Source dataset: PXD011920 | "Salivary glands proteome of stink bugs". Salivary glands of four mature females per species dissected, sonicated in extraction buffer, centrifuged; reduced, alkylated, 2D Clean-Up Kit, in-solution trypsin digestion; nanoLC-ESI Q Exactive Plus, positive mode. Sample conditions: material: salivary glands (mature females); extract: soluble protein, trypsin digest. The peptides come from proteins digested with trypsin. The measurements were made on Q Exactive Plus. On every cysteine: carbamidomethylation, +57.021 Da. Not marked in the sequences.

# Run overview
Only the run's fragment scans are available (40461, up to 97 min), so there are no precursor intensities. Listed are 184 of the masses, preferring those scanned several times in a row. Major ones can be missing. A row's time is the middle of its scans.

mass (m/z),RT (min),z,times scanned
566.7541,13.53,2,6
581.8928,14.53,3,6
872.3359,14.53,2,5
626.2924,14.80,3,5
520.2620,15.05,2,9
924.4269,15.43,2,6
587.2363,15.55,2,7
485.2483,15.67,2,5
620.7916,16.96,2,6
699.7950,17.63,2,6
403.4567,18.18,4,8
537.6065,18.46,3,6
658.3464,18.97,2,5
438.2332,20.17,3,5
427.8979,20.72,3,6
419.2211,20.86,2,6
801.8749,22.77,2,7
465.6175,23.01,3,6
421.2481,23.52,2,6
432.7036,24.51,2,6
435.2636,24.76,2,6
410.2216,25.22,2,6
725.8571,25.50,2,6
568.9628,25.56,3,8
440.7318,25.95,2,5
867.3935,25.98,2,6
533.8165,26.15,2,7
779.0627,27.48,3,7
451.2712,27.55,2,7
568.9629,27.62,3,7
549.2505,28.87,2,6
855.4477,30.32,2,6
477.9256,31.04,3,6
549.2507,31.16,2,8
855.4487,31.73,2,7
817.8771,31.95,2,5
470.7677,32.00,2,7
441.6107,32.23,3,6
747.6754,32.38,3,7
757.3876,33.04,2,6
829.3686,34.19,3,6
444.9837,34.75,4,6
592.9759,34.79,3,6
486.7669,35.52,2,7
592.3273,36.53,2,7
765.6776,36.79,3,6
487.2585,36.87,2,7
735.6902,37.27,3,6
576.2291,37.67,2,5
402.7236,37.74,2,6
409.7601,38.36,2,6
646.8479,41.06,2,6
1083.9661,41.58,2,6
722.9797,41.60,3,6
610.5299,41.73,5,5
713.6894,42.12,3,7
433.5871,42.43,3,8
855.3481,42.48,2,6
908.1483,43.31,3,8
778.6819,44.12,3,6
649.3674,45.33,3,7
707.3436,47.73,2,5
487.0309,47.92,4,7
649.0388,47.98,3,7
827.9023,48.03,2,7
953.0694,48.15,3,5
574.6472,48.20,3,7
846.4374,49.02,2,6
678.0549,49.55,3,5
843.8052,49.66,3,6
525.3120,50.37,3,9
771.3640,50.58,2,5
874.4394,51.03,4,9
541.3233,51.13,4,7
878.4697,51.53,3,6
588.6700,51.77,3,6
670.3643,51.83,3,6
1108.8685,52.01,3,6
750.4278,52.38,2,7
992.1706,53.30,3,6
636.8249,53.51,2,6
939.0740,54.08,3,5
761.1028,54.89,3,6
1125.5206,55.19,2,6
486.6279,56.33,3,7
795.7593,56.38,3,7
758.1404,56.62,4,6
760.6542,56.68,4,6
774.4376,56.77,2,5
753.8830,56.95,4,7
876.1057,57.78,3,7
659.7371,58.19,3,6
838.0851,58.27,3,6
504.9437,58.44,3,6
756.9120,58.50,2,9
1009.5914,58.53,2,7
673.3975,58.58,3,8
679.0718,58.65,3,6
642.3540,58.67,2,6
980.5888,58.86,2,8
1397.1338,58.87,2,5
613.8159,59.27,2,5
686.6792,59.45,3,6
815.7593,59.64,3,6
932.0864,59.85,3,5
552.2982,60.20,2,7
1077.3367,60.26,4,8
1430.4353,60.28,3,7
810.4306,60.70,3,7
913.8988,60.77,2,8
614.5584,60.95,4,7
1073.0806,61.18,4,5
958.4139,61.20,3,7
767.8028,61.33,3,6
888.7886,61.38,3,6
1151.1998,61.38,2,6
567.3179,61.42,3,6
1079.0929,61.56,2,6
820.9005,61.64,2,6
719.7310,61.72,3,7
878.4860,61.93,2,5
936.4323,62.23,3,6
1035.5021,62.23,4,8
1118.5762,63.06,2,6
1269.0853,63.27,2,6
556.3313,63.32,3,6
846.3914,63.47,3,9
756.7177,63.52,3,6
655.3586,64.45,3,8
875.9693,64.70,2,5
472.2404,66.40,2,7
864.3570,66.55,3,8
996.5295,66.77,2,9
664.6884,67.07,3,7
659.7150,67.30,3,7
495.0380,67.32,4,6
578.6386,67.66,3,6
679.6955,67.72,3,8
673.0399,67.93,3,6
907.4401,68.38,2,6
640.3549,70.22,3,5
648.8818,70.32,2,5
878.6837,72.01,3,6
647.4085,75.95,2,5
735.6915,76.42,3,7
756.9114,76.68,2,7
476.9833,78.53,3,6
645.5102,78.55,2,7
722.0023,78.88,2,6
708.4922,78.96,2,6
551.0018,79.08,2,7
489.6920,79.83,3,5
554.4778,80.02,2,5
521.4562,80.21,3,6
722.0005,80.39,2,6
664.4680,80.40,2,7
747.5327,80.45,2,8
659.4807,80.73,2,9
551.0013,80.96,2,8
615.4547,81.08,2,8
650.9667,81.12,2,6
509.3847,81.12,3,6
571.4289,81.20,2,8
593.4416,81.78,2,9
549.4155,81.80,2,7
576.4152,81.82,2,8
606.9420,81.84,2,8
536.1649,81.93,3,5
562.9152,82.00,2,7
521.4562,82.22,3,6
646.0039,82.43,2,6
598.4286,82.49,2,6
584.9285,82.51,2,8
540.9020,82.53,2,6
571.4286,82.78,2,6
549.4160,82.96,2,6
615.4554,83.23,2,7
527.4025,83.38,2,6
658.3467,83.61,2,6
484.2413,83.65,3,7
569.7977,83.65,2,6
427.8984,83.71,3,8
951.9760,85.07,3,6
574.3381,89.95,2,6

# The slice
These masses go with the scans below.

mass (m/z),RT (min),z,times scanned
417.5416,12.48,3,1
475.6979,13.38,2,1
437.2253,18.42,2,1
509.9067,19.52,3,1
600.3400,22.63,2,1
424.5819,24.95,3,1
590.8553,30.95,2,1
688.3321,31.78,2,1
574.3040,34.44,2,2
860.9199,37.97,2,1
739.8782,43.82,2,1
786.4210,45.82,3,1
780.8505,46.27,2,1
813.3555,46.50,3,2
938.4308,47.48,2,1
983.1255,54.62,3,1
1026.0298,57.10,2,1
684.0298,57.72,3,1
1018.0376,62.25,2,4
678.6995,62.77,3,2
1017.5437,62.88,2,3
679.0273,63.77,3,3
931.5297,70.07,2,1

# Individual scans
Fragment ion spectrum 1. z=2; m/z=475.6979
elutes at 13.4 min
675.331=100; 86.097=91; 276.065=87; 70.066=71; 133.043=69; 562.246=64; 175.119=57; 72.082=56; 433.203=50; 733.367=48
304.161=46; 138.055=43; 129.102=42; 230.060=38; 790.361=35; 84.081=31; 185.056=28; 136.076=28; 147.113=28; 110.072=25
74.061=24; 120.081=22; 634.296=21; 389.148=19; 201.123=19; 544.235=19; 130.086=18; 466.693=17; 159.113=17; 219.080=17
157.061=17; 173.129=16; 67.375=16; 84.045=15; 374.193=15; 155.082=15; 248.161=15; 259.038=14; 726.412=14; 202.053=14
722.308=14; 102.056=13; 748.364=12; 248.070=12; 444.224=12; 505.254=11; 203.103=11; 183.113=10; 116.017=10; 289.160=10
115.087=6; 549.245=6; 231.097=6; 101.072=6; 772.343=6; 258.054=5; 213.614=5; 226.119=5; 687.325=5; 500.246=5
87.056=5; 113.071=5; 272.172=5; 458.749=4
Possible peptides:
1) CDLEEER, high
Fragment ions: {"E-18 immonium": 84.045, "L/I immonium": 86.097, "E immonium": 102.056, "a1": 133.043, "y1": 175.119, "a2": 248.070, "b2-18": 258.054, "b2": 276.065, "y2": 304.161, "b3": 389.148, "y3": 433.203, "precursor-18^2": 466.693, "y4-18": 544.235, "y4": 562.246, "y5": 675.331, "y6-18": 772.343, "y6": 790.361}

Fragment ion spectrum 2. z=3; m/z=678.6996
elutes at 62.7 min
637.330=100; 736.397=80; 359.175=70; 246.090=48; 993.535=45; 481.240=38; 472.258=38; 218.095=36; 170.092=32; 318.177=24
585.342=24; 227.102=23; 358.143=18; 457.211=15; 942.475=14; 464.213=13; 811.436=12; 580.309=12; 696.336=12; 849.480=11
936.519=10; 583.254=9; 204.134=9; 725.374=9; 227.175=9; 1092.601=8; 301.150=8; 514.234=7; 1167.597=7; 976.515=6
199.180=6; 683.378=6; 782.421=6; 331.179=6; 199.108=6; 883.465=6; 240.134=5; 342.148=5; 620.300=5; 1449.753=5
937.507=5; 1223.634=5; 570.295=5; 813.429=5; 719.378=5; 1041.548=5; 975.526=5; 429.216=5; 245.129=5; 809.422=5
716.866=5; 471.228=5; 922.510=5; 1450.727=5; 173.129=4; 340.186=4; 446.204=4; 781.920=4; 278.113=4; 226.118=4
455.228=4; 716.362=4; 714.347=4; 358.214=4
Possible peptides:
1) NMIILPEMVGSIVGVYNGK, high
Fragment ions: {"PE-28 internal": 199.108, "II-28 internal": 199.180, "y2": 204.134, "a2": 218.095, "PE internal": 227.102, "II internal": 227.175, "MI internal": 245.129, "b2": 246.090, "YN internal": 278.113, "y3-17": 301.150, "y3": 318.177, "a3": 331.179, "LPE internal": 340.186, "b3-17": 342.148, "PEM internal": 358.143, "MII internal": 358.214, "b3": 359.175, "b4-17": 455.228, "PEMV internal": 457.211, "y4-17": 464.213, "LPEM internal": 471.228, "b4": 472.258, "y4": 481.240, "PEMVG internal": 514.234, "y5": 580.309, "b5": 585.342, "y6-17": 620.300, "y6": 637.330, "y14-18^2": 716.362, "y14-17^2": 716.866, "y7-17": 719.378, "y14^2": 725.374, "y7": 736.397, "y15^2": 781.920, "y15^2+i": 782.421, "b7": 811.436, "y8": 849.480, "y9": 936.519, "b8": 942.475, "y10-18": 975.526, "y10-17": 976.515, "y10": 993.535, "b9": 1041.548, "y11": 1092.601, "b11-18": 1167.597, "y12": 1223.634, "y14": 1449.753}

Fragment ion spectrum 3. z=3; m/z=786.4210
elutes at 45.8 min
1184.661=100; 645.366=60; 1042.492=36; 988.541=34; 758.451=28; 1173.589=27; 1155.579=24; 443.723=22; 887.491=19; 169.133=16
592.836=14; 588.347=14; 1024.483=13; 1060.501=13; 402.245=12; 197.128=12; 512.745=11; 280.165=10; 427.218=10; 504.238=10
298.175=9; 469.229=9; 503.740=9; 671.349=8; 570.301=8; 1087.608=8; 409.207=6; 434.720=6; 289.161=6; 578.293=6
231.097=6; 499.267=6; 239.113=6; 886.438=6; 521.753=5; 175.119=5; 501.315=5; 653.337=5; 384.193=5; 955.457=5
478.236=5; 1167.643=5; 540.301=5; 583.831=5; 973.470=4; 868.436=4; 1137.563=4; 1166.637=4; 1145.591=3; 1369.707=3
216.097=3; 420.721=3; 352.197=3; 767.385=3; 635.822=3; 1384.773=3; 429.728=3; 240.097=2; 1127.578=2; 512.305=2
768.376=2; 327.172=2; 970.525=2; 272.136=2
Possible peptides:
1) HTIFATNTSSLPVTDIGTVINR, high
Fragment ions: {"PV-28 internal": 169.133, "y1": 175.119, "PV internal": 197.128, "TN internal": 216.097, "b2": 239.113, "y2-17": 272.136, "SLP-18 internal": 280.165, "y2": 289.161, "SLP internal": 298.175, "b6-18^2": 327.172, "b3": 352.197, "b7-18^2": 384.193, "y3": 402.245, "b8-18^2": 434.720, "b8^2": 443.723, "b9-18^2": 478.236, "b4": 499.267, "y4": 501.315, "b10-18^2": 521.753, "b5": 570.301, "b11-18^2": 578.293, "y11-18^2": 583.831, "y11^2": 592.836, "b12^2": 635.822, "b6-18": 653.337, "b6": 671.349, "b7-18": 767.385, "b8-18": 868.436, "b8": 886.438, "y8": 887.491, "b9-18": 955.457, "y9-18": 970.525, "b9": 973.470, "y9": 988.541, "b10-18": 1042.492, "b10": 1060.501, "y10": 1087.608, "a11": 1145.591, "b11-18": 1155.579, "y11-17": 1167.643, "b11": 1173.589, "y11": 1184.661, "b13": 1369.707, "y13": 1384.773}

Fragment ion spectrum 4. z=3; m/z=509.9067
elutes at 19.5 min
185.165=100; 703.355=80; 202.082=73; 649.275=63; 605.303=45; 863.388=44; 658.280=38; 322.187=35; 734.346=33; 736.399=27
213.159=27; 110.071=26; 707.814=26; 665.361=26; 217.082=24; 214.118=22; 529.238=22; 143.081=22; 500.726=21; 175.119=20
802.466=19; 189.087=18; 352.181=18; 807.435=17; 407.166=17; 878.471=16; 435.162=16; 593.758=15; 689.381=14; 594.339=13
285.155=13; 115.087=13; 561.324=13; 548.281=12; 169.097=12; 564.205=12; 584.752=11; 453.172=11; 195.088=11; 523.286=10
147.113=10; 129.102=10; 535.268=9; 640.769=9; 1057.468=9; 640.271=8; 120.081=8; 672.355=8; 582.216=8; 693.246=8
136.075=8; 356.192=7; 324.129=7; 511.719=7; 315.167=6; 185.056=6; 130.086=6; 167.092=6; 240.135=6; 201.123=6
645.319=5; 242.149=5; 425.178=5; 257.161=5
Possible peptides:
1) LVEEGHEEGPEFR, high
Fragment ions: {"H immonium": 110.071, "F immonium": 120.081, "GH-28 internal": 167.092, "y1": 175.119, "a2": 185.165, "GH internal": 195.088, "b2": 213.159, "y2": 322.187, "EGH internal": 324.129, "EEGH internal": 453.172, "y8^2": 500.726, "y9^2": 529.238, "y4": 548.281, "y10-18^2": 584.752, "y10^2": 593.758, "y5": 605.303, "y11-18^2": 649.275, "y11^2": 658.280, "y12^2": 707.814, "y6": 734.346, "y7": 863.388, "y9": 1057.468}

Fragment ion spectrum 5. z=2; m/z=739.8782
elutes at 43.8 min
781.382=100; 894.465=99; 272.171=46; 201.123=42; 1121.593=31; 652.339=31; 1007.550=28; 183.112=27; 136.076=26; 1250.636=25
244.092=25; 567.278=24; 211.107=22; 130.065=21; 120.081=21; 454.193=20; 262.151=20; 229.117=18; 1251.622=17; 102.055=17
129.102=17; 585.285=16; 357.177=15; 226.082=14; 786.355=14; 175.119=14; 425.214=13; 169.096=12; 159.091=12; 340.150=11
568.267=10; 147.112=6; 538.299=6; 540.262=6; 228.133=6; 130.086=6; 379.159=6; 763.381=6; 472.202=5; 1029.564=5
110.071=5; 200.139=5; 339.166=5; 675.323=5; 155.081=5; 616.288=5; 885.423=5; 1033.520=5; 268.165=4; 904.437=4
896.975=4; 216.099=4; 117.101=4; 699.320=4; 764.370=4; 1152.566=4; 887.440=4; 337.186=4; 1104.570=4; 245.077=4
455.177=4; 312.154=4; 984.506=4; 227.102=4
Possible peptides:
1) EVENLIENLYSR, high
Fragment ions: {"a1": 102.055, "Y immonium": 136.076, "y1": 175.119, "NL-28 internal": 200.139, "a2": 201.123, "b2-18": 211.107, "EN-28 internal": 216.099, "EN-18 internal": 226.082, "NL internal": 228.133, "b2": 229.117, "EN internal": 244.092, "y2": 262.151, "ENL-18 internal": 339.166, "b3-18": 340.150, "ENL internal": 357.177, "y3": 425.214, "b4-18": 454.193, "b4-17": 455.177, "b4": 472.202, "y4": 538.299, "b5-18": 567.278, "b5": 585.285, "y5": 652.339, "y6": 781.382, "y7": 894.465, "y8": 1007.550, "y9-17": 1104.570, "y9": 1121.593, "y10": 1250.636}

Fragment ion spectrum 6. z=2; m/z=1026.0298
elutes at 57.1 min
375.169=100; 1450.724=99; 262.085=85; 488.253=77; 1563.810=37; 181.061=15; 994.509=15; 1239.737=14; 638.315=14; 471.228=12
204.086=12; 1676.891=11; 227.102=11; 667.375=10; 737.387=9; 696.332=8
Possible peptides:
1) NM[Oxidation]IILPEMVGSIVGVYN[Deamidated]GK, medium
Fragment ions: {"PE internal": 227.102, "b2": 262.085, "b3": 375.169, "b4-17": 471.228, "b4": 488.253, "y6": 638.315, "y7": 737.387, "y14": 1450.724, "y15": 1563.810, "y16": 1676.891}

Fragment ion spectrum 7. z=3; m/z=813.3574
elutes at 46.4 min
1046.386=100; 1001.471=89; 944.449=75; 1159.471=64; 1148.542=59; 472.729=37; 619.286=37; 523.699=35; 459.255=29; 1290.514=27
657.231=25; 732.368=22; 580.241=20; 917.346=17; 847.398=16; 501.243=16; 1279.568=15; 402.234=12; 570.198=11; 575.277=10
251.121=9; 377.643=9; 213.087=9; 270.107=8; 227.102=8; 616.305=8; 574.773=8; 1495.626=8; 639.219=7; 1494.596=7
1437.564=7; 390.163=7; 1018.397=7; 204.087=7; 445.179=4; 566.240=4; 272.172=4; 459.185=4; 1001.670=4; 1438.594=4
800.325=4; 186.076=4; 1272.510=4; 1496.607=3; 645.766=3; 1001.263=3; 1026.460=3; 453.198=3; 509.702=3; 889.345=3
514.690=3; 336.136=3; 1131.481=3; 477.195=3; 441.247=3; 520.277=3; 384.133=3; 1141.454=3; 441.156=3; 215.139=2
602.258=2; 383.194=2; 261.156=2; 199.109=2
Possible peptides:
1) DMHGESPYEIMFGPDICGPGTK, high
Fragment ions: {"PD internal": 213.087, "GPD internal": 270.107, "MFG internal": 336.136, "b7^2": 377.643, "GPDI internal": 383.194, "b3": 384.133, "PYE internal": 390.163, "y4": 402.234, "b4": 441.156, "y5-18": 441.247, "y5": 459.255, "y9^2": 472.729, "ESPY internal": 477.195, "y10^2": 501.243, "b9-18^2": 514.690, "b9^2": 523.699, "b5": 570.198, "y11^2": 574.773, "y11^2+i": 575.277, "b10^2": 580.241, "y6-17": 602.258, "y6": 619.286, "b6-18": 639.219, "b11^2": 645.766, "b6": 657.231, "y7": 732.368, "y8": 847.398, "a8": 889.345, "b8": 917.346, "y9": 944.449, "y10": 1001.471, "a9": 1018.397, "b9": 1046.386, "a10": 1131.481, "b10-18": 1141.454, "y11": 1148.542, "b10": 1159.471, "b11-18": 1272.510, "y12": 1279.568, "b11": 1290.514, "b13": 1494.596}

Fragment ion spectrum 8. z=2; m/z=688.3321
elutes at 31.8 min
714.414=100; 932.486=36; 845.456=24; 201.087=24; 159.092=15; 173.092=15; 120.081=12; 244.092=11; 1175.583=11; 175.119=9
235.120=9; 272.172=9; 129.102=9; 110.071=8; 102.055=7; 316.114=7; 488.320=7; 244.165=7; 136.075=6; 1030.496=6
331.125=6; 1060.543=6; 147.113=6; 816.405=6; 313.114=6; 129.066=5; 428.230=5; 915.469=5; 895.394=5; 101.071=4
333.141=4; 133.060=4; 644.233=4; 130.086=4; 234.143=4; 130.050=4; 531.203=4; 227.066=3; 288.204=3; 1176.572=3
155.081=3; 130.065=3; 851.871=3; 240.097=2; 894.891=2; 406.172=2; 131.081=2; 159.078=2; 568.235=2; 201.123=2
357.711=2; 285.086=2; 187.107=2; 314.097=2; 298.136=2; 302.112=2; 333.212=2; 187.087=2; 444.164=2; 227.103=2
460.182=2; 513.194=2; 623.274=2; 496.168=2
Possible peptides:
1) AEDQSMPESLLR, high
Fragment ions: {"Q immonium": 101.071, "E immonium": 102.055, "a2": 173.092, "y1": 175.119, "b2": 201.087, "SL internal": 201.123, "PE internal": 227.103, "DQ internal": 244.092, "y2": 288.204, "DQS-18 internal": 313.114, "b3": 316.114, "DQS internal": 331.125, "y6^2": 357.711, "y4": 488.320, "b5-18": 513.194, "b5": 531.203, "b6-18": 644.233, "y6": 714.414, "y7": 845.456, "y8-17": 915.469, "y8": 932.486, "y9": 1060.543, "y10": 1175.583}

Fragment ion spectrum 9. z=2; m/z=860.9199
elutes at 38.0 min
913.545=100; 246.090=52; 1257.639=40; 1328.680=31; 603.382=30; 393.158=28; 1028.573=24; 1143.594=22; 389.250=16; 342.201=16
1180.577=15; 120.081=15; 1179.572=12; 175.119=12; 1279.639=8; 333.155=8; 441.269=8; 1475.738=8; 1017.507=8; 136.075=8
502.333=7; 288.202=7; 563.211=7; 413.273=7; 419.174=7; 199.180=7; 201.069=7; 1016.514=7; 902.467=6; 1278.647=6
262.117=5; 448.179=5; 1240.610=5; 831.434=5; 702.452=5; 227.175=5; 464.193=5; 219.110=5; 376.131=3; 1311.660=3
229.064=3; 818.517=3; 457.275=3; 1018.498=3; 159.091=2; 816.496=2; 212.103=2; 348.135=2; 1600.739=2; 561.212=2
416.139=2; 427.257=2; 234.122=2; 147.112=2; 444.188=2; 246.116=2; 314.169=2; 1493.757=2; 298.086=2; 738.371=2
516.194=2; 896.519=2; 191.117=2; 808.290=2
Possible peptides:
1) MNFANDDPNVTLTIR, high
Fragment ions: {"F immonium": 120.081, "y1": 175.119, "FA-28 internal": 191.117, "PN internal": 212.103, "FA internal": 219.110, "b2-17": 229.064, "NF-28 internal": 234.122, "b2": 246.090, "NF internal": 262.117, "y2": 288.202, "NFA internal": 333.155, "b3-17": 376.131, "y3": 389.250, "b3": 393.158, "ANDD internal": 416.139, "FAND internal": 448.179, "y8^2": 457.275, "b4": 464.193, "y4": 502.333, "b5-17": 561.212, "y5": 603.382, "y6": 702.452, "y13^2": 738.371, "b7": 808.290, "y7": 816.496, "y8-17": 896.519, "y8": 913.545, "y9": 1028.573, "y10": 1143.594, "y11-17": 1240.610, "y11": 1257.639, "y12-17": 1311.660, "y12": 1328.680, "y13": 1475.738}

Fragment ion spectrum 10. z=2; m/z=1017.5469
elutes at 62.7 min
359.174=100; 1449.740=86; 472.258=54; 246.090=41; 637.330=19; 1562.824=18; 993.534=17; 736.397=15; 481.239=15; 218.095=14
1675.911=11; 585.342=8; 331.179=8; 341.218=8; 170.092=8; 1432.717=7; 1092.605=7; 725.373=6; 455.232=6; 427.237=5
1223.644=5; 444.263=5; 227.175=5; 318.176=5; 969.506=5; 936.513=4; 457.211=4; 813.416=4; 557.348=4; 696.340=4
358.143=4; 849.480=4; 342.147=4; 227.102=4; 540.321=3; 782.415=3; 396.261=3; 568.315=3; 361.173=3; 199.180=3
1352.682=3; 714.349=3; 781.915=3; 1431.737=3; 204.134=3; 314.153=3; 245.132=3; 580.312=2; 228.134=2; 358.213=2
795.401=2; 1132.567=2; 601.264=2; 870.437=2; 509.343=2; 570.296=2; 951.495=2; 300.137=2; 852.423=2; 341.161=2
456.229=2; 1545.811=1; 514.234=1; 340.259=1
Same neutral mass as scan 2, in a different charge state and at about the same time. Shared peaks include scan 2's y8, y9, y10, y11, y12, y14, y14^2 and y15^2.
Possible peptides:
1) NMIILPEMVGSIVGVYNGK, high
Fragment ions: {"II-28 internal": 199.180, "y2": 204.134, "a2": 218.095, "PE internal": 227.102, "II internal": 227.175, "MI internal": 245.132, "b2": 246.090, "y3": 318.176, "a3": 331.179, "IIL internal": 340.259, "b3-18": 341.161, "b3-17": 342.147, "PEM internal": 358.143, "MII internal": 358.213, "b3": 359.174, "a4": 444.263, "b4-17": 455.232, "PEMV internal": 457.211, "b4": 472.258, "y4": 481.239, "PEMVG internal": 514.234, "a5": 557.348, "b5-17": 568.315, "y5": 580.312, "b5": 585.342, "PEMVGS internal": 601.264, "y6": 637.330, "y14^2": 725.373, "y7": 736.397, "y15^2": 781.915, "y15^2+i": 782.415, "y8": 849.480, "y9": 936.513, "y10": 993.534, "y11": 1092.605, "y12": 1223.644, "y13": 1352.682, "y14-18": 1431.737, "y14-17": 1432.717, "y14": 1449.740, "y15": 1562.824, "y16": 1675.911}

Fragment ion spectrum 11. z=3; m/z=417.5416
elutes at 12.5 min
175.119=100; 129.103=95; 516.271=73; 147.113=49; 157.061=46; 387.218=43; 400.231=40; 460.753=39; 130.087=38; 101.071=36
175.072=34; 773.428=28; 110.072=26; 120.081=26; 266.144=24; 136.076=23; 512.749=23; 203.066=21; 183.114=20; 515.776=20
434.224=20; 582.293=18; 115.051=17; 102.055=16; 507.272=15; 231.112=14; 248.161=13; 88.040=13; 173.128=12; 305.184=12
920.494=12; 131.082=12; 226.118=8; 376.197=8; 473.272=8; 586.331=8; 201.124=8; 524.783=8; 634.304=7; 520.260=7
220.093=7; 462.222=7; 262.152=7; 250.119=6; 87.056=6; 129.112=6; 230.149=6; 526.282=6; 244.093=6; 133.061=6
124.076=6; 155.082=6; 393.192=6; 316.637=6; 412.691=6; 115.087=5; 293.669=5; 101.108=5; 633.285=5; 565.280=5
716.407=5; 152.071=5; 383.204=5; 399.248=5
Possible peptides:
1) SDQFGSRPQTK, high
Fragment ions: {"D immonium": 88.040, "Q immonium": 101.071, "K immonium": 101.108, "F immonium": 120.081, "y1-18": 129.103, "y1-17": 130.087, "y1": 147.113, "a2": 175.072, "b2": 203.066, "y2-18": 230.149, "y2": 248.161, "y7^2": 387.218, "y8^2": 460.753, "y4": 473.272, "y9-18^2": 515.776, "y9-17^2": 516.271, "y9^2": 524.783, "y10^2": 582.293, "y6": 716.407, "y7": 773.428, "y8": 920.494}

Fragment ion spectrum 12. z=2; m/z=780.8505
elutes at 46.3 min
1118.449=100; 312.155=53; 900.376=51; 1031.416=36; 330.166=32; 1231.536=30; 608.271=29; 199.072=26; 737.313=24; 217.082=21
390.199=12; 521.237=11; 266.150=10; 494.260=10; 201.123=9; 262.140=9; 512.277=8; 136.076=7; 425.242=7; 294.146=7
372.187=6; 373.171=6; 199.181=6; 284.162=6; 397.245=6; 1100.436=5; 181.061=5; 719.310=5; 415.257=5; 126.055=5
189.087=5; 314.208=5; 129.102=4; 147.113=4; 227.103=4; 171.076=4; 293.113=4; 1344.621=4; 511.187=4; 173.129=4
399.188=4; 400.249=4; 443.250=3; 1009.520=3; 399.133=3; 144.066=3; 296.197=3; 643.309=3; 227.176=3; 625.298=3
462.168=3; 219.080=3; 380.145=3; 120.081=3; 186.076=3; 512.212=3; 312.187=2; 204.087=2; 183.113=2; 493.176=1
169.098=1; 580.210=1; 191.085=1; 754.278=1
Possible peptides: unidentified

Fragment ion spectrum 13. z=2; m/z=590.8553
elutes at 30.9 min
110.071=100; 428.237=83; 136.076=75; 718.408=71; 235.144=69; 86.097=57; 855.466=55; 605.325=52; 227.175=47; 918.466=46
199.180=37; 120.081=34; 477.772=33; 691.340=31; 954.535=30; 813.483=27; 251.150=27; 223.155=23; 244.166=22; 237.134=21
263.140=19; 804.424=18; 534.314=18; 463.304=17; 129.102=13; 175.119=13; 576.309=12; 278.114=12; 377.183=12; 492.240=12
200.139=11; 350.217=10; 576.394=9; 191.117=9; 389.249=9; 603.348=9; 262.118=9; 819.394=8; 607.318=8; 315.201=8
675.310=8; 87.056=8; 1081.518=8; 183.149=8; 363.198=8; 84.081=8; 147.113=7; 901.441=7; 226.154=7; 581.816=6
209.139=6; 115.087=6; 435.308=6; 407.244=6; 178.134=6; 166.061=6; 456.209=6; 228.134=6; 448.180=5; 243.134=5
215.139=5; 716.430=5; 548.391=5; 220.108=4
Possible peptides:
1) ILVHLLETSR, high
Fragment ions: {"L/I immonium": 86.097, "H immonium": 110.071, "y1": 175.119, "a2": 199.180, "VH-28 internal": 209.139, "LE-28 internal": 215.139, "HL-28 internal": 223.155, "b2": 227.175, "VH internal": 237.134, "LE internal": 243.134, "HL internal": 251.150, "LVH internal": 350.217, "y3": 363.198, "y7^2": 428.237, "a4": 435.308, "b4": 463.304, "y8^2": 477.772, "y4": 492.240, "y9^2": 534.314, "y5": 605.325, "y6": 718.408, "y7": 855.466, "y8": 954.535}
Apparently also in the isolation window: VYNIDFNAPK (2+), giving y1 147.113, y2 244.166, b2 263.140, y3 315.201, b3 377.183, y5 576.309, y6 691.340, y7 804.424, y8 918.466

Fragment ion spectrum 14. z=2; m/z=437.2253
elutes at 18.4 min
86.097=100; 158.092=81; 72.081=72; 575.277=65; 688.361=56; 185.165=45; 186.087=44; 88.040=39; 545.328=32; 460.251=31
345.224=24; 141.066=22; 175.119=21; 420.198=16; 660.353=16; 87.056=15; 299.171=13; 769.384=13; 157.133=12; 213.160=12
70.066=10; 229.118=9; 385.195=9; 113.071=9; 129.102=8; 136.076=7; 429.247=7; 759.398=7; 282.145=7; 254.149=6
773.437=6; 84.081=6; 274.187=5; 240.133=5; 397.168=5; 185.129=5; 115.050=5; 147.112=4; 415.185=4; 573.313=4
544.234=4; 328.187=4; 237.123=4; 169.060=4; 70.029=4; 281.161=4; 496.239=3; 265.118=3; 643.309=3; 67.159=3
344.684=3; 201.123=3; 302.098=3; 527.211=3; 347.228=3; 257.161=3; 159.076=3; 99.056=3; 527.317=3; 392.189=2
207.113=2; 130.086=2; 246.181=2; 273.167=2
Possible peptides:
1) NALDDAVR, high
Fragment ions: {"V immonium": 72.081, "L/I immonium": 86.097, "a1": 87.056, "D immonium": 88.040, "AL-28 internal": 157.133, "a2": 158.092, "b2-17": 169.060, "y1": 175.119, "AL internal": 185.129, "b2": 186.087, "LD-28 internal": 201.123, "LD internal": 229.118, "y2-17": 257.161, "y2": 274.187, "b3-18": 281.161, "b3-17": 282.145, "b3": 299.171, "DDA internal": 302.098, "y6^2": 344.684, "y3": 345.224, "b4-17": 397.168, "ALDD internal": 415.185, "y4": 460.251, "y5": 575.277, "y6": 688.361, "y7": 759.398}

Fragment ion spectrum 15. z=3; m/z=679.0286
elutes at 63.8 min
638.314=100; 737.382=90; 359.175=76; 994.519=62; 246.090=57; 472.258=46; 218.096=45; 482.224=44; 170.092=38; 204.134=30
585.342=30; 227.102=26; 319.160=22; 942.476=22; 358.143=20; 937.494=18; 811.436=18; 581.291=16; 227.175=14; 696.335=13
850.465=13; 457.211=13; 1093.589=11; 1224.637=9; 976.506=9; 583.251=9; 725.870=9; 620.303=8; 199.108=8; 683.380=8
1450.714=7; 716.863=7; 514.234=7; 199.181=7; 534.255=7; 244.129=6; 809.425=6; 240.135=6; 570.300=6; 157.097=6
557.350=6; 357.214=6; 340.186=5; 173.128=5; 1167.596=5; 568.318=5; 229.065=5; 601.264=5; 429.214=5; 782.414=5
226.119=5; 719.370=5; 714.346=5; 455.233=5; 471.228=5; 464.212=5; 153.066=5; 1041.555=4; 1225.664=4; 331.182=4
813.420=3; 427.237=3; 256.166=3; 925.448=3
Compared with scan 10, this peptide measures about 0.98 Da heavier. Recurring here: scan 10's b2, b3, b4, b5 and y2. Moved by the same mass: that scan's y3 to 319.160, y4 to 482.224, y5 to 581.291, y6 to 638.314, y7 to 737.382.
Possible peptides:
1) NMIILPEMVGSIVGVYN[Deamidated]GK, fairly high
Fragment ions: {"VG internal": 157.097, "PE-28 internal": 199.108, "II-28 internal": 199.181, "y2": 204.134, "a2": 218.096, "VGS-18 internal": 226.119, "PE internal": 227.102, "II internal": 227.175, "b2-17": 229.065, "VGS internal": 244.129, "b2": 246.090, "VGV internal": 256.166, "y3": 319.160, "a3": 331.182, "LPE internal": 340.186, "VGSI internal": 357.214, "PEM internal": 358.143, "b3": 359.175, "b4-17": 455.233, "PEMV internal": 457.211, "y4-18": 464.212, "LPEM internal": 471.228, "b4": 472.258, "y4": 482.224, "PEMVG internal": 514.234, "a5": 557.350, "b5-17": 568.318, "y5": 581.291, "b5": 585.342, "PEMVGS internal": 601.264, "y6": 638.314, "y14-18^2": 716.863, "y14^2": 725.870, "y7": 737.382, "y15^2": 782.414, "b7": 811.436, "y8": 850.465, "b8-17": 925.448, "y9": 937.494, "b8": 942.476, "y10-18": 976.506, "y10": 994.519, "b9": 1041.555, "y11": 1093.589, "b11-18": 1167.596, "y12": 1224.637, "y14": 1450.714}

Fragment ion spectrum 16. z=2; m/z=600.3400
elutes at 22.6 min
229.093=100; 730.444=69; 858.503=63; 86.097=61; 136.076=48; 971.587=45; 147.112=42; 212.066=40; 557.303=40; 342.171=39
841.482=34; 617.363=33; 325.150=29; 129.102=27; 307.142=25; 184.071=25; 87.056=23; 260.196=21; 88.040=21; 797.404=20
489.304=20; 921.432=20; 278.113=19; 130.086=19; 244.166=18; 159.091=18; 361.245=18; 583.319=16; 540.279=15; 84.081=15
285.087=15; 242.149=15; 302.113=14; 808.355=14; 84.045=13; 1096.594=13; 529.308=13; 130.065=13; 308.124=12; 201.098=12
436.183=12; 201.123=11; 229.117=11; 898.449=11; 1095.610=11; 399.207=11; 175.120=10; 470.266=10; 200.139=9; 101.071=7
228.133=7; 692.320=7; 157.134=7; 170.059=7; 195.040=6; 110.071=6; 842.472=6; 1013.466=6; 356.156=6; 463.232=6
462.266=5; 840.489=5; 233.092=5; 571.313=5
Possible peptides:
1) NNLQLQQTIK, low
2) NNIQLQQTIK, very low
Fragment ions (top candidate): {"Q-17 immonium": 84.045, "K-17 immonium": 84.081, "L/I immonium": 86.097, "a1": 87.056, "Q immonium": 101.071, "y1-18": 129.102, "y1-17": 130.086, "y1": 147.112, "NL-28 internal": 200.139, "a2": 201.098, "b2-17": 212.066, "NL internal": 228.133, "b2": 229.093, "LQ internal": 242.149, "y2": 260.196, "b3-17": 325.150, "y3": 361.245, "y4": 489.304, "b5": 583.319, "y5": 617.363, "y6": 730.444, "y7-18": 840.489, "y7-17": 841.482, "y7": 858.503, "y8": 971.587}

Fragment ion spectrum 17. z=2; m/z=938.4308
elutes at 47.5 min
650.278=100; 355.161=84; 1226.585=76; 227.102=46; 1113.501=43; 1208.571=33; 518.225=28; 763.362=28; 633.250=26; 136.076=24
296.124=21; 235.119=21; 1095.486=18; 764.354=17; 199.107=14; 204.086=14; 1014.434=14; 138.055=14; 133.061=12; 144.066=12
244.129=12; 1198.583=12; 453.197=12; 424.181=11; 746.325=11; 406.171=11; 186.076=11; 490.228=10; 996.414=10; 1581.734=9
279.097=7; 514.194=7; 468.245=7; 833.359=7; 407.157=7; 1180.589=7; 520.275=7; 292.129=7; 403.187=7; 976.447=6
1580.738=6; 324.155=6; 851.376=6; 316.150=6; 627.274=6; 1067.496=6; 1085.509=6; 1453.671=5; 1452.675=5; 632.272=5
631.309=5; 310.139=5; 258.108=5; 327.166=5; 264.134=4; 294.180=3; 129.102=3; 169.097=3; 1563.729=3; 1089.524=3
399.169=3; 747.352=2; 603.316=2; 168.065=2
Possible peptides:
1) HPWDDISYVLPEQYN, medium
2) HPWDDISYVIPEQYN, very low
Fragment ions (top candidate): {"y1": 133.061, "Y immonium": 136.076, "PE-28 internal": 199.107, "PE internal": 227.102, "b2": 235.119, "EQ internal": 258.108, "QY-28 internal": 264.134, "y2-17": 279.097, "QY internal": 292.129, "y2": 296.124, "DIS internal": 316.150, "PEQ internal": 355.161, "PWD internal": 399.169, "b3-18": 403.187, "y3-18": 406.171, "y3-17": 407.157, "y3": 424.181, "LPEQ internal": 468.245, "PWDD internal": 514.194, "PEQY internal": 518.225, "PWDDI internal": 627.274, "y5-18": 632.272, "y5": 650.278, "b6-18": 746.325, "y6": 763.362, "b7-18": 833.359, "b7": 851.376, "b8-18": 996.414, "b8": 1014.434, "a9": 1085.509, "b9-18": 1095.486, "b9": 1113.501, "a10": 1198.583, "b10-18": 1208.571, "b10": 1226.585, "b12": 1452.675, "b12+i": 1453.671, "b13": 1580.738, "b13+i": 1581.734}

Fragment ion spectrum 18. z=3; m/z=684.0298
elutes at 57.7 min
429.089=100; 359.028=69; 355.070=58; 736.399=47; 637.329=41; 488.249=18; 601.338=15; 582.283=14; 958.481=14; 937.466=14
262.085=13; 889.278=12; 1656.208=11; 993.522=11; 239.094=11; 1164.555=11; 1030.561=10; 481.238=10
Relative to scan 10, this peptide measures about 15.99 Da heavier. Shared peaks include scan 10's y4, y6, y7 and y10. Moved by the same mass: scan 10's b2 to 262.085, b4 to 488.249, b5 to 601.338.
Possible peptides:
1) NM[Oxidation]IILPEMVGSIVGVYNGK, fairly high
Fragment ions: {"b2": 262.085, "y4": 481.238, "b4": 488.249, "b5": 601.338, "y6": 637.329, "y7": 736.399, "b8": 958.481, "y10": 993.522}

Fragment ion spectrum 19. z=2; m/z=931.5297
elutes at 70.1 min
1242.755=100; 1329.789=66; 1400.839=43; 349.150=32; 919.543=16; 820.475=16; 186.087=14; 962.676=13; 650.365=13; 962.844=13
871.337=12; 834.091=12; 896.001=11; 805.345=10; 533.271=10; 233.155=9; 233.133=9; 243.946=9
Possible peptides:
1) ANYLASPLLVVAYAIAGR, high
Fragment ions: {"b2": 186.087, "b3": 349.150, "b5": 533.271, "y6": 650.365, "y8": 820.475, "y17^2": 896.001, "y9": 919.543, "y12": 1242.755, "y13": 1329.789, "y14": 1400.839}

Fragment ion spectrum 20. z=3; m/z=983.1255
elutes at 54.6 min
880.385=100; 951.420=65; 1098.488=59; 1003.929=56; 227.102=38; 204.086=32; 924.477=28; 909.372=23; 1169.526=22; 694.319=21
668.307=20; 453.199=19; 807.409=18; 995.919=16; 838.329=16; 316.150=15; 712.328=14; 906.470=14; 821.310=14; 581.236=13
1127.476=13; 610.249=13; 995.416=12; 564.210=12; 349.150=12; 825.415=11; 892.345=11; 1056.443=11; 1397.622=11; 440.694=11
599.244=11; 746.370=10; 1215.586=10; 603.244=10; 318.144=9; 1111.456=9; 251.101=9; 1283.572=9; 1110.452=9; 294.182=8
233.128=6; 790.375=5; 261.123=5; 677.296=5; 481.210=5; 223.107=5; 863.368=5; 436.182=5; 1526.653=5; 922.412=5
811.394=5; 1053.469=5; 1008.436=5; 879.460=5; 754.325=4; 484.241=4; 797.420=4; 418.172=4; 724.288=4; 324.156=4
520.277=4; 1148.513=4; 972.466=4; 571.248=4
Possible peptides: no confident match

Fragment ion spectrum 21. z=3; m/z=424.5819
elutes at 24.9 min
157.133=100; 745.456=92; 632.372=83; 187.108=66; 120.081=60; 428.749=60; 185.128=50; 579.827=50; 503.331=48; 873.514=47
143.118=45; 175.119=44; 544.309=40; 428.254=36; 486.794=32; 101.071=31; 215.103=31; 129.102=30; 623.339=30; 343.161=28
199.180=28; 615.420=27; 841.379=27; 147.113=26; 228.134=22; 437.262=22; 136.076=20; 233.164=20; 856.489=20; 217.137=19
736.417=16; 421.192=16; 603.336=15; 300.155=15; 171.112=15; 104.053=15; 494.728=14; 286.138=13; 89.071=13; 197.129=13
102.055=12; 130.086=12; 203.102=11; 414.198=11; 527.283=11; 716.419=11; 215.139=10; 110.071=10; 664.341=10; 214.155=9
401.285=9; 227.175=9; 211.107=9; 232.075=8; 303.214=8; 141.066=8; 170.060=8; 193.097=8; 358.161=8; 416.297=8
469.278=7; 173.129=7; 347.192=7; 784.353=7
Possible peptides:
1) LADVQIESLKR, high
Fragment ions: {"Q immonium": 101.071, "E immonium": 102.055, "a2": 157.133, "y1": 175.119, "b2": 185.128, "DV-28 internal": 187.108, "DV internal": 215.103, "VQ internal": 228.134, "ADV internal": 286.138, "b3": 300.155, "y2": 303.214, "DVQ internal": 343.161, "ADVQ internal": 414.198, "y3": 416.297, "y7-18^2": 428.254, "y7-17^2": 428.749, "y7^2": 437.262, "y8^2": 486.794, "y4": 503.331, "b5": 527.283, "y9^2": 544.309, "y10^2": 579.827, "b6-17": 623.339, "y5": 632.372, "y6": 745.456, "y7-17": 856.489, "y7": 873.514}

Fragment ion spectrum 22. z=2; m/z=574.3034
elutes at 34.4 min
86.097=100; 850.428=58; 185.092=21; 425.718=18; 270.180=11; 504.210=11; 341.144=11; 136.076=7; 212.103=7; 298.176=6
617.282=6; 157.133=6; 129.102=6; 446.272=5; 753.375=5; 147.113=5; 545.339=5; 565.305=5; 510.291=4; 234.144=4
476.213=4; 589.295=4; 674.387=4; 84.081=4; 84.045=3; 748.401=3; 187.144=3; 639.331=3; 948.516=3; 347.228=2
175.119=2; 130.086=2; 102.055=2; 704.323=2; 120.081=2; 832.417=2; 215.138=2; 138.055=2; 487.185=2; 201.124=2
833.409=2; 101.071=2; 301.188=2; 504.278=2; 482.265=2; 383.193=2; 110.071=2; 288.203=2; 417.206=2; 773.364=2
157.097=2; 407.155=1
Possible peptides:
1) [Acetyl]-AAIPNEYLSK, high
Fragment ions: {"E-18 immonium": 84.045, "K-17 immonium": 84.081, "L/I immonium": 86.097, "E immonium": 102.055, "y1-18": 129.102, "y1-17": 130.086, "Y immonium": 136.076, "y1": 147.113, "a2": 157.097, "b2": 185.092, "LS internal": 201.124, "PN internal": 212.103, "y2": 234.144, "a3": 270.180, "b3": 298.176, "PNE internal": 341.144, "y3": 347.228, "NEY internal": 407.155, "y7-17^2": 417.206, "y7^2": 425.718, "PNEY internal": 504.210, "y4": 510.291, "y5": 639.331, "PNEYLS internal": 704.323, "y6": 753.375, "y7-18": 832.417, "y7-17": 833.409, "y7": 850.428}

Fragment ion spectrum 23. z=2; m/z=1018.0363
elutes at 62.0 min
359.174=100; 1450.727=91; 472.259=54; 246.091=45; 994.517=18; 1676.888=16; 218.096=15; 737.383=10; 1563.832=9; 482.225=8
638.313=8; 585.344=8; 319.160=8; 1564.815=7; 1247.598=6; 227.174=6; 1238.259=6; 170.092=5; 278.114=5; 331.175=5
Same neutral mass as scan 15, in a different charge state, but 2 min earlier. Recurring here: scan 15's b4, b5, y3, y4, y6, y7, y10 and y14.
Possible peptides:
1) NMIILPEMVGSIVGVYN[Deamidated]GK, fairly high
Fragment ions: {"a2": 218.096, "II internal": 227.174, "b2": 246.091, "y3": 319.160, "a3": 331.175, "b3": 359.174, "b4": 472.259, "y4": 482.225, "b5": 585.344, "y6": 638.313, "y7": 737.383, "y10": 994.517, "y14": 1450.727, "y16": 1676.888}

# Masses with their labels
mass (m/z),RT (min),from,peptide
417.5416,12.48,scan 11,SDQFGSRPQTK
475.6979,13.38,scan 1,CDLEEER
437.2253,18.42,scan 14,NALDDAVR
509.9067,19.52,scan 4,LVEEGHEEGPEFR
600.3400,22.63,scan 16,NNLQLQQTIK (I or L uncertain)
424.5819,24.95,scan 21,LADVQIESLKR
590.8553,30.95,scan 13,ILVHLLETSR
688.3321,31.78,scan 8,AEDQSMPESLLR
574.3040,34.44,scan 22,[Acetyl]-AAIPNEYLSK
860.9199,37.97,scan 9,MNFANDDPNVTLTIR
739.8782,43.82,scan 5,EVENLIENLYSR
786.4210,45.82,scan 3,HTIFATNTSSLPVTDIGTVINR
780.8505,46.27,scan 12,unknown
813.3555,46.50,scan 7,DMHGESPYEIMFGPDICGPGTK
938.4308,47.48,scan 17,HPWDDISYVLPEQYN (I or L uncertain)
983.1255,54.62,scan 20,unknown
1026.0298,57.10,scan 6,NM[Oxidation]IILPEMVGSIVGVYN[Deamidated]GK (uncertain)
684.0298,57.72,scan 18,NM[Oxidation]IILPEMVGSIVGVYNGK
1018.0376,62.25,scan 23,NMIILPEMVGSIVGVYN[Deamidated]GK
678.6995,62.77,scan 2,NMIILPEMVGSIVGVYNGK
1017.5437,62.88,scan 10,NMIILPEMVGSIVGVYNGK
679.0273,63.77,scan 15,NMIILPEMVGSIVGVYN[Deamidated]GK
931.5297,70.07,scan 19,ANYLASPLLVVAYAIAGR